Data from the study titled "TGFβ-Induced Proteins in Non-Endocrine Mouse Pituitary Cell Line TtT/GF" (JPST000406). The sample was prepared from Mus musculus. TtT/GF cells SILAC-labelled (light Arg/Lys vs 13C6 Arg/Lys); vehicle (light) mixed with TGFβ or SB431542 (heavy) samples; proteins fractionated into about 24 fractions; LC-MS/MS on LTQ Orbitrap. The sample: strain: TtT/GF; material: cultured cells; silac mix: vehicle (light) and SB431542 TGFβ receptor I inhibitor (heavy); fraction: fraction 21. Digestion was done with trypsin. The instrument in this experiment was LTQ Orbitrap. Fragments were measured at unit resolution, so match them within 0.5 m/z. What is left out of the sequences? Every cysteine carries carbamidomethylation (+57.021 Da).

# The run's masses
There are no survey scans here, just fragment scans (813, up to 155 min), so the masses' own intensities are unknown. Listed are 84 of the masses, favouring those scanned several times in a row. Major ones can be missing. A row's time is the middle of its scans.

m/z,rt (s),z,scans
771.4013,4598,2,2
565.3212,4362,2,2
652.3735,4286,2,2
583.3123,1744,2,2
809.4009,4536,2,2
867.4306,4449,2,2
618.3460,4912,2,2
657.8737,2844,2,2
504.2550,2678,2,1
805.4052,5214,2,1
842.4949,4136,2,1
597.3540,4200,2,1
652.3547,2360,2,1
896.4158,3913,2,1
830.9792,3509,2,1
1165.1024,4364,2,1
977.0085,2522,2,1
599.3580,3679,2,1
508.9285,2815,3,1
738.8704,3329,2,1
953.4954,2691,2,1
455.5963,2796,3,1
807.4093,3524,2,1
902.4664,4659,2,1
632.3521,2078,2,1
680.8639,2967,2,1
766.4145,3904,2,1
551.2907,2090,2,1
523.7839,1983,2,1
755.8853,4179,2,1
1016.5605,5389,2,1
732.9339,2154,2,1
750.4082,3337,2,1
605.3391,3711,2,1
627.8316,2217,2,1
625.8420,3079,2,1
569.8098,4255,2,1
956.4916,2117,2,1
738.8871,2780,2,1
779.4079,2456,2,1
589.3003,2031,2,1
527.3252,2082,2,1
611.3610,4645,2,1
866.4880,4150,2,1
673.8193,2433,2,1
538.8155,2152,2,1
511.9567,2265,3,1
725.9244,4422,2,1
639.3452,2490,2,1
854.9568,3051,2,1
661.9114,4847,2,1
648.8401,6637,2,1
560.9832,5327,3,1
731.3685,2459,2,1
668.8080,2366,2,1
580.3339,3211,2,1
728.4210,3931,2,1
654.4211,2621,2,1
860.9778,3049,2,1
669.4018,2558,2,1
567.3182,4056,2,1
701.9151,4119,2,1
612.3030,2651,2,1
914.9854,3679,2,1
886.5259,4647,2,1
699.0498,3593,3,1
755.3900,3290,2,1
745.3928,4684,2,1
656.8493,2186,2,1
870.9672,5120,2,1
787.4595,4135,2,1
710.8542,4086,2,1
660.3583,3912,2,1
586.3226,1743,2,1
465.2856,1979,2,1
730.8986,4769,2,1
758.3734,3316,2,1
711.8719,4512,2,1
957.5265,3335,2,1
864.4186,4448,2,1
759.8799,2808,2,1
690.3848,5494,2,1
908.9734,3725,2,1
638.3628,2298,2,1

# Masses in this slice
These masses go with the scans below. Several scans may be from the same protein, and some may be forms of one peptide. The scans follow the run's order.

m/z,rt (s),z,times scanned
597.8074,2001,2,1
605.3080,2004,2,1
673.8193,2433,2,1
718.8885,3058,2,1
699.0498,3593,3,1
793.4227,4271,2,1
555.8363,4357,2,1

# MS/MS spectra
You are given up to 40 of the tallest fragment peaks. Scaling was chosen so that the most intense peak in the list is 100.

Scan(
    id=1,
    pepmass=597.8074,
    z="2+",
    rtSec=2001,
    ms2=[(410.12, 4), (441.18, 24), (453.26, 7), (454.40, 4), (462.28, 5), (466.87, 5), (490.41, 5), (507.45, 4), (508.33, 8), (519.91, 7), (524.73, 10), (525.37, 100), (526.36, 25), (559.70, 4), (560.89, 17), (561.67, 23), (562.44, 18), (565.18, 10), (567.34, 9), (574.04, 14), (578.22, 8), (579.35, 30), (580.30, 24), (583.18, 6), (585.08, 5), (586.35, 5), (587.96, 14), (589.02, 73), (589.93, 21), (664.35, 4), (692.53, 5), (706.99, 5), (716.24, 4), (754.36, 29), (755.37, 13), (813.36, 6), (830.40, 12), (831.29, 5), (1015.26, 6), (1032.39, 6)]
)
Peptide call: R[Label:13C(6)]YDFQNPSR[Label:13C(6)] (prob. 99%)
Source protein: SWI/SNF complex subunit SMARCC2 (Smarcc2, Q6PDG5)
Labelled peaks:
  441.18 b3
  462.28 y4-NH3
  589.02 p-H2O²⁺
  716.24 b5
  754.36 y6
  755.37 y6 iso1
  813.36 b6-NH3
  830.40 b6
  831.29 b6 iso1
  1032.39 y8

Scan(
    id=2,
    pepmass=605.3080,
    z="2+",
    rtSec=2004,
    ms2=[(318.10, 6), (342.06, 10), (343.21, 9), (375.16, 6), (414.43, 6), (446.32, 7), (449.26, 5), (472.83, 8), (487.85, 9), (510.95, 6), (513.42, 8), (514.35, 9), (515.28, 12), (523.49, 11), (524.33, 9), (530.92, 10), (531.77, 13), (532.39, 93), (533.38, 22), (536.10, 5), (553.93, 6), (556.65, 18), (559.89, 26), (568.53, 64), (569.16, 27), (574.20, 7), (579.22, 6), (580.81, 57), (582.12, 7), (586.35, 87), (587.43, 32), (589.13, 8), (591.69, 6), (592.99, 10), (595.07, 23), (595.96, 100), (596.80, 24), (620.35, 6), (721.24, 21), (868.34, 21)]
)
Peptide call: NNLFTSSAGHR[Label:13C(6)] (prob. 99%)
Source protein: Collagen alpha-3(VI) chain (Col6a3, E9PWQ3)
Labelled peaks:
  318.10 y2
  342.06 b3
  375.16 y3
  446.32 y4
  515.28 y5-H2O or b10²⁺
  595.96 p-H2O²⁺
  620.35 y6
  721.24 y7
  868.34 y8

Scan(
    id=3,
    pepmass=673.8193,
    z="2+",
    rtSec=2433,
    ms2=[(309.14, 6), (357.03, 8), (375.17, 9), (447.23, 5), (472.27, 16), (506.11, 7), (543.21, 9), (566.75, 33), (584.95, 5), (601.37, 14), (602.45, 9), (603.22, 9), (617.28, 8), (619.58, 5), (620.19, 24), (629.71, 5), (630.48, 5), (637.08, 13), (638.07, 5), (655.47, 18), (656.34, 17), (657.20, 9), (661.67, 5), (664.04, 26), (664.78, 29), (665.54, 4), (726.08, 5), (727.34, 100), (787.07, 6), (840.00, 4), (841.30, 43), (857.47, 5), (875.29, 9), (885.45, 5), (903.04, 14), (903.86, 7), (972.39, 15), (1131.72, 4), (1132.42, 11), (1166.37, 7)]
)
Peptide call: ITCMNPSAYQR[Label:13C(6)] (prob. 99%)
Source protein: Versican core protein (Vcan, E9PYH0)
Labelled peaks:
  309.14 y2
  357.03 b3-H2O
  375.17 b3
  472.27 y3
  506.11 b4
  543.21 y4
  566.75 y9²⁺
  603.22 b5-NH3
  617.28 y10²⁺
  620.19 b5
  664.78 p-H2O²⁺
  727.34 y6
  841.30 y7
  875.29 b8
  972.39 y8
  1132.42 y9
  1166.37 b10

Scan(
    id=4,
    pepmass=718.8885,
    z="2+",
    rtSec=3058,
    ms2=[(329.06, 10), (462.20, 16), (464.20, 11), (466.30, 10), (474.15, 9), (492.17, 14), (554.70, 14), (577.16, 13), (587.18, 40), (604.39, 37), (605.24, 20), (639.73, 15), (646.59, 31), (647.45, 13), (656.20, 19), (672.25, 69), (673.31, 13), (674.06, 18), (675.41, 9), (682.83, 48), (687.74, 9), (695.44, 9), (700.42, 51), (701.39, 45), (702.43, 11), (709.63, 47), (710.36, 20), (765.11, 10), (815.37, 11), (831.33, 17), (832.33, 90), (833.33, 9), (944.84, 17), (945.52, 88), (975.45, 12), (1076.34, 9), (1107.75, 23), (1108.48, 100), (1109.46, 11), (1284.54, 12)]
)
Peptide call: TGAVYLCPLTAHK[Label:13C(6)] (prob. 99%)
Source protein: Integrin alpha-3 (Itga3, Q62470)
Labelled peaks:
  329.06 b4
  462.20 y4
  464.20 a5
  474.15 b5-H2O
  492.17 b5
  554.70 y9²⁺
  587.18 b6-H2O
  604.39 y10²⁺
  639.73 y11²⁺
  672.25 y6
  673.31 y6 iso1
  709.63 p-H2O²⁺
  815.37 y7-NH3
  832.33 y7
  833.33 y7 iso1
  945.52 y8
  975.45 b9
  1076.34 b10
  1108.48 y9
  1109.46 y9 iso1
  1284.54 b12

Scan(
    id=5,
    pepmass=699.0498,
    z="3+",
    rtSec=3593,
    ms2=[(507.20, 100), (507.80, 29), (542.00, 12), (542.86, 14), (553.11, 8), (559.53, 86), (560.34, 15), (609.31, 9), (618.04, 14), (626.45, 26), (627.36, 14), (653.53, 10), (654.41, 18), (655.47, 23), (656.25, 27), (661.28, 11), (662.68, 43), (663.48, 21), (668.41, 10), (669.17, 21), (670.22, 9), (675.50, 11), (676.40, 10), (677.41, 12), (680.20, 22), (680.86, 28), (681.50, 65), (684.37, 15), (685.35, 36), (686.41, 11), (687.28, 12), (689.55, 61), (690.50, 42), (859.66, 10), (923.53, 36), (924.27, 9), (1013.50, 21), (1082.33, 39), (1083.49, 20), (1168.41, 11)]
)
Peptide call: K[Label:13C(6)]TYITDPVSAPCAPPLQPK[Label:13C(6)] (prob. 90%)
Source protein: Lipoma-preferred partner homolog (Lpp, Q8BFW7)
Labelled peaks:
  507.20 y9²⁺
  542.00 b10²⁺
  542.86 y10²⁺
  661.28 b12-H2O²⁺
  668.41 y6-NH3
  684.37 y13²⁺
  685.35 y6
  686.41 y6 iso1
  859.66 b16²⁺
  923.53 b17²⁺
  924.27 b8
  1013.50 y9
  1082.33 b10
  1083.49 b10 iso1

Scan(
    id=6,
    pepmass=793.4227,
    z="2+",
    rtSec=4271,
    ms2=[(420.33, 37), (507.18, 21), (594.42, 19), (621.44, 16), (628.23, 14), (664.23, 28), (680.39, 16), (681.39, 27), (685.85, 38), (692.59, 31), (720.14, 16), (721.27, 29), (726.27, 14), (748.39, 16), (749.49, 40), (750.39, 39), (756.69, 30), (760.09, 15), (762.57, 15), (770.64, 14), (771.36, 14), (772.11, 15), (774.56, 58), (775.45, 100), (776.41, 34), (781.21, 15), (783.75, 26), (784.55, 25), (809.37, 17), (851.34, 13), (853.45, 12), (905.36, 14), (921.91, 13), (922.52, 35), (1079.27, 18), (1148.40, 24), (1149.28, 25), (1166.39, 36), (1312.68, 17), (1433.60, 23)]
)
Peptide call: CIYNLLQSSSPAVK[Label:13C(6)] (prob. 99%)
Source protein: Coatomer subunit beta (Copb1, Q9JIF7)
Labelled peaks:
  420.33 y4
  507.18 y5
  594.42 y6
  664.23 b5
  681.39 y7
  809.37 y8
  905.36 b7
  922.52 y9
  1079.27 b9
  1148.40 b10-H2O
  1166.39 b10
  1312.68 y12
  1433.60 b13

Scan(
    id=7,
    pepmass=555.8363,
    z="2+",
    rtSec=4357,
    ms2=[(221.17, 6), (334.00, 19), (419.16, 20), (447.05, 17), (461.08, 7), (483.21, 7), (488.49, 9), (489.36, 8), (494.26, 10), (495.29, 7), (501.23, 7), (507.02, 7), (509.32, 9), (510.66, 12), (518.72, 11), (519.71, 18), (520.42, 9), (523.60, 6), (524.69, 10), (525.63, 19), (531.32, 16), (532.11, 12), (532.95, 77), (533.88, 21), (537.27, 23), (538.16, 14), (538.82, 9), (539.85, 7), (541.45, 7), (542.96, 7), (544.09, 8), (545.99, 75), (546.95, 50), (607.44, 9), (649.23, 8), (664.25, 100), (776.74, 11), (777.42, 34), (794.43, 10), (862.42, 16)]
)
Peptide call: YGLIGLNGIGK[Label:13C(6)] (prob. 99%)
Source protein: ATP-binding cassette sub-family F member 2 (Abcf2, Q99LE6)
Labelled peaks:
  221.17 b2
  334.00 b3
  419.16 a4
  447.05 b4
  494.26 y5
  607.44 y6
  664.25 y7
  777.42 y8

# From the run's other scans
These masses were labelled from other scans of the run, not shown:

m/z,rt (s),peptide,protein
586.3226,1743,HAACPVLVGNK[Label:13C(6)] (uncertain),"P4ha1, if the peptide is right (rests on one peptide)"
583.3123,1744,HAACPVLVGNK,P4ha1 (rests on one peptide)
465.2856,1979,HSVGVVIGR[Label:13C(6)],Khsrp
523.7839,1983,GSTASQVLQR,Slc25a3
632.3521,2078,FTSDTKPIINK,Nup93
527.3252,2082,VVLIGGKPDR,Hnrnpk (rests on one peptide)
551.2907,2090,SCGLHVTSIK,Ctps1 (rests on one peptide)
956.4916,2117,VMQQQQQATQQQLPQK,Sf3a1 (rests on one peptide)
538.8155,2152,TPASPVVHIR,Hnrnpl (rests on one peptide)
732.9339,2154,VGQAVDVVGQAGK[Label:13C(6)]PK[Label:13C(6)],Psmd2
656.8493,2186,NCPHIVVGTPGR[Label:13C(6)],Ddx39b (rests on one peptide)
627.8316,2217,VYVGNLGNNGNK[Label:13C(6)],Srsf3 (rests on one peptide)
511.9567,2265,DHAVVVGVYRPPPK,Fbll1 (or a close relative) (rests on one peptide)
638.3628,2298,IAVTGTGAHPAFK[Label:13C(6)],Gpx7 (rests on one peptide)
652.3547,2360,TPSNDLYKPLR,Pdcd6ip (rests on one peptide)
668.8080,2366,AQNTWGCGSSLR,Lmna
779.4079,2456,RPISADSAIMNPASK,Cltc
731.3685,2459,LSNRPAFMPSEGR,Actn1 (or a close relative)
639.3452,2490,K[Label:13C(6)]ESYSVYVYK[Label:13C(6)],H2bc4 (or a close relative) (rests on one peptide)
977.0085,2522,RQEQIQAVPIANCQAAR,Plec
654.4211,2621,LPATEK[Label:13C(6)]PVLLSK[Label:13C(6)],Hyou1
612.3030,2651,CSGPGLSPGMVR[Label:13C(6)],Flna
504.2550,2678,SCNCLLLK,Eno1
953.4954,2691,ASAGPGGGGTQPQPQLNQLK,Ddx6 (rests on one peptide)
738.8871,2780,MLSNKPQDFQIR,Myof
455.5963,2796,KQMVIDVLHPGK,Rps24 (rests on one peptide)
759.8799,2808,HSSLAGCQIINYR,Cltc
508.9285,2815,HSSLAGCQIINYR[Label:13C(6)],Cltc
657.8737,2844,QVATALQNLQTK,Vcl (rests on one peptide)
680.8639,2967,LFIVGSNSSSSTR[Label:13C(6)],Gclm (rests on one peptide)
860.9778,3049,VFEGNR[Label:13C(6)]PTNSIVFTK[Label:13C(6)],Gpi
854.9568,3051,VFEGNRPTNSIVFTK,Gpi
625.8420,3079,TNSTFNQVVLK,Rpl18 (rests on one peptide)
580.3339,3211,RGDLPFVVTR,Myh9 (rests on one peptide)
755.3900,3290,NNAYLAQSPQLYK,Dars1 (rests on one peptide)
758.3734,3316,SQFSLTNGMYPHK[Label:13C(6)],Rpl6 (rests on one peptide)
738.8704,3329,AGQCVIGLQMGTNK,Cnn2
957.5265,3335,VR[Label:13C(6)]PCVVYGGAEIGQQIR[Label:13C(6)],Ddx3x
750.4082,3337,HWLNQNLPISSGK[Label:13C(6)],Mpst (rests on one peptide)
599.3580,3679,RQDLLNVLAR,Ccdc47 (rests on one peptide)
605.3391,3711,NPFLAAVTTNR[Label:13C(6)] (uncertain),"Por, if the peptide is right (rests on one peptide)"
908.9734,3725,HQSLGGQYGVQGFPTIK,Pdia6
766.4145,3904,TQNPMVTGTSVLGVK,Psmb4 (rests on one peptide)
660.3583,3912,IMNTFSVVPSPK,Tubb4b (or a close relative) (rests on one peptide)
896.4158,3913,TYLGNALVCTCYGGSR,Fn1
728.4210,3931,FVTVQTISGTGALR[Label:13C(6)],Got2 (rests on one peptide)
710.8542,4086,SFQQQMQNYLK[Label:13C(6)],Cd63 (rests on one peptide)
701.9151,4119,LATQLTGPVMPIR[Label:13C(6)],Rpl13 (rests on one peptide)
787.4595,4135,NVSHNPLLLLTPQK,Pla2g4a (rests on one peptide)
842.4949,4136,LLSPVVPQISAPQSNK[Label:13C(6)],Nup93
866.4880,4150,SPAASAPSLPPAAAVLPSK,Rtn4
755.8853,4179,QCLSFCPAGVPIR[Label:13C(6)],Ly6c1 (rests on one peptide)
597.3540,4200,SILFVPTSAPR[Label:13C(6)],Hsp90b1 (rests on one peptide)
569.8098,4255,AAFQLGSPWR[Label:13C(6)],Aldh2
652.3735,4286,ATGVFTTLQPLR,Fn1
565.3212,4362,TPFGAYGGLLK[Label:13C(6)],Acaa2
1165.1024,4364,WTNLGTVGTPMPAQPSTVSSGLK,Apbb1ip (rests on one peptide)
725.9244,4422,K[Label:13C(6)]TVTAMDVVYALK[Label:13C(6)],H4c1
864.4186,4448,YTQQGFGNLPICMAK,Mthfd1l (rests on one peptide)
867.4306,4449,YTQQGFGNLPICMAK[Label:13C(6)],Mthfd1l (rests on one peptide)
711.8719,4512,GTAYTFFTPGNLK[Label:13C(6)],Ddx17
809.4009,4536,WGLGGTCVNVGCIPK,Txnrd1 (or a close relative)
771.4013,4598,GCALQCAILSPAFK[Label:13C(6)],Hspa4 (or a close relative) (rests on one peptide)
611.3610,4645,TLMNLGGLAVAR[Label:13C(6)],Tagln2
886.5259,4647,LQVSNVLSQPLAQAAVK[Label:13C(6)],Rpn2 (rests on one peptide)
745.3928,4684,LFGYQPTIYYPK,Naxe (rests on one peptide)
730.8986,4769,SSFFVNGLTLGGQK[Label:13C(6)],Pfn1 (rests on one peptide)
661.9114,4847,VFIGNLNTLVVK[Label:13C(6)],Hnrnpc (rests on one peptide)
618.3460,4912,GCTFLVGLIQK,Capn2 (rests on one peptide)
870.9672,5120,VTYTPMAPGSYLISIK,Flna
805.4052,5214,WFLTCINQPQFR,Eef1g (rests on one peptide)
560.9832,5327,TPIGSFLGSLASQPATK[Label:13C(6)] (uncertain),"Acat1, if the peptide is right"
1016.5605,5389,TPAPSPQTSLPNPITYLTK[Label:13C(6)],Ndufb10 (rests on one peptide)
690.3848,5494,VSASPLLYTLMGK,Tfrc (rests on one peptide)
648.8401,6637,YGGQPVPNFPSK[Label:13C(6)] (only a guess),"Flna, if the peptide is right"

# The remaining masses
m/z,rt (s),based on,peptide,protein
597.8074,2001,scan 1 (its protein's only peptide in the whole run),R[Label:13C(6)]YDFQNPSR[Label:13C(6)],Smarcc2 (rests on one peptide)
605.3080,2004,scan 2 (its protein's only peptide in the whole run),NNLFTSSAGHR[Label:13C(6)],Col6a3 (rests on one peptide)
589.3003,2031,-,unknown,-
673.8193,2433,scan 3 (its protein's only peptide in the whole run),ITCMNPSAYQR[Label:13C(6)],Vcan (rests on one peptide)
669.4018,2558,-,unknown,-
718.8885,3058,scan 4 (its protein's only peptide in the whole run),TGAVYLCPLTAHK[Label:13C(6)],Itga3 (rests on one peptide)
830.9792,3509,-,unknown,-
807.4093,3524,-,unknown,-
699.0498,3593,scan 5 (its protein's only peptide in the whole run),K[Label:13C(6)]TYITDPVSAPCAPPLQPK[Label:13C(6)],Lpp (rests on one peptide)
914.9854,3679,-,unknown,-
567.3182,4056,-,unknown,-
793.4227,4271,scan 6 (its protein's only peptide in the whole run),CIYNLLQSSSPAVK[Label:13C(6)],Copb1 (rests on one peptide)
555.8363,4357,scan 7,YGLIGLNGIGK[Label:13C(6)],Abcf2
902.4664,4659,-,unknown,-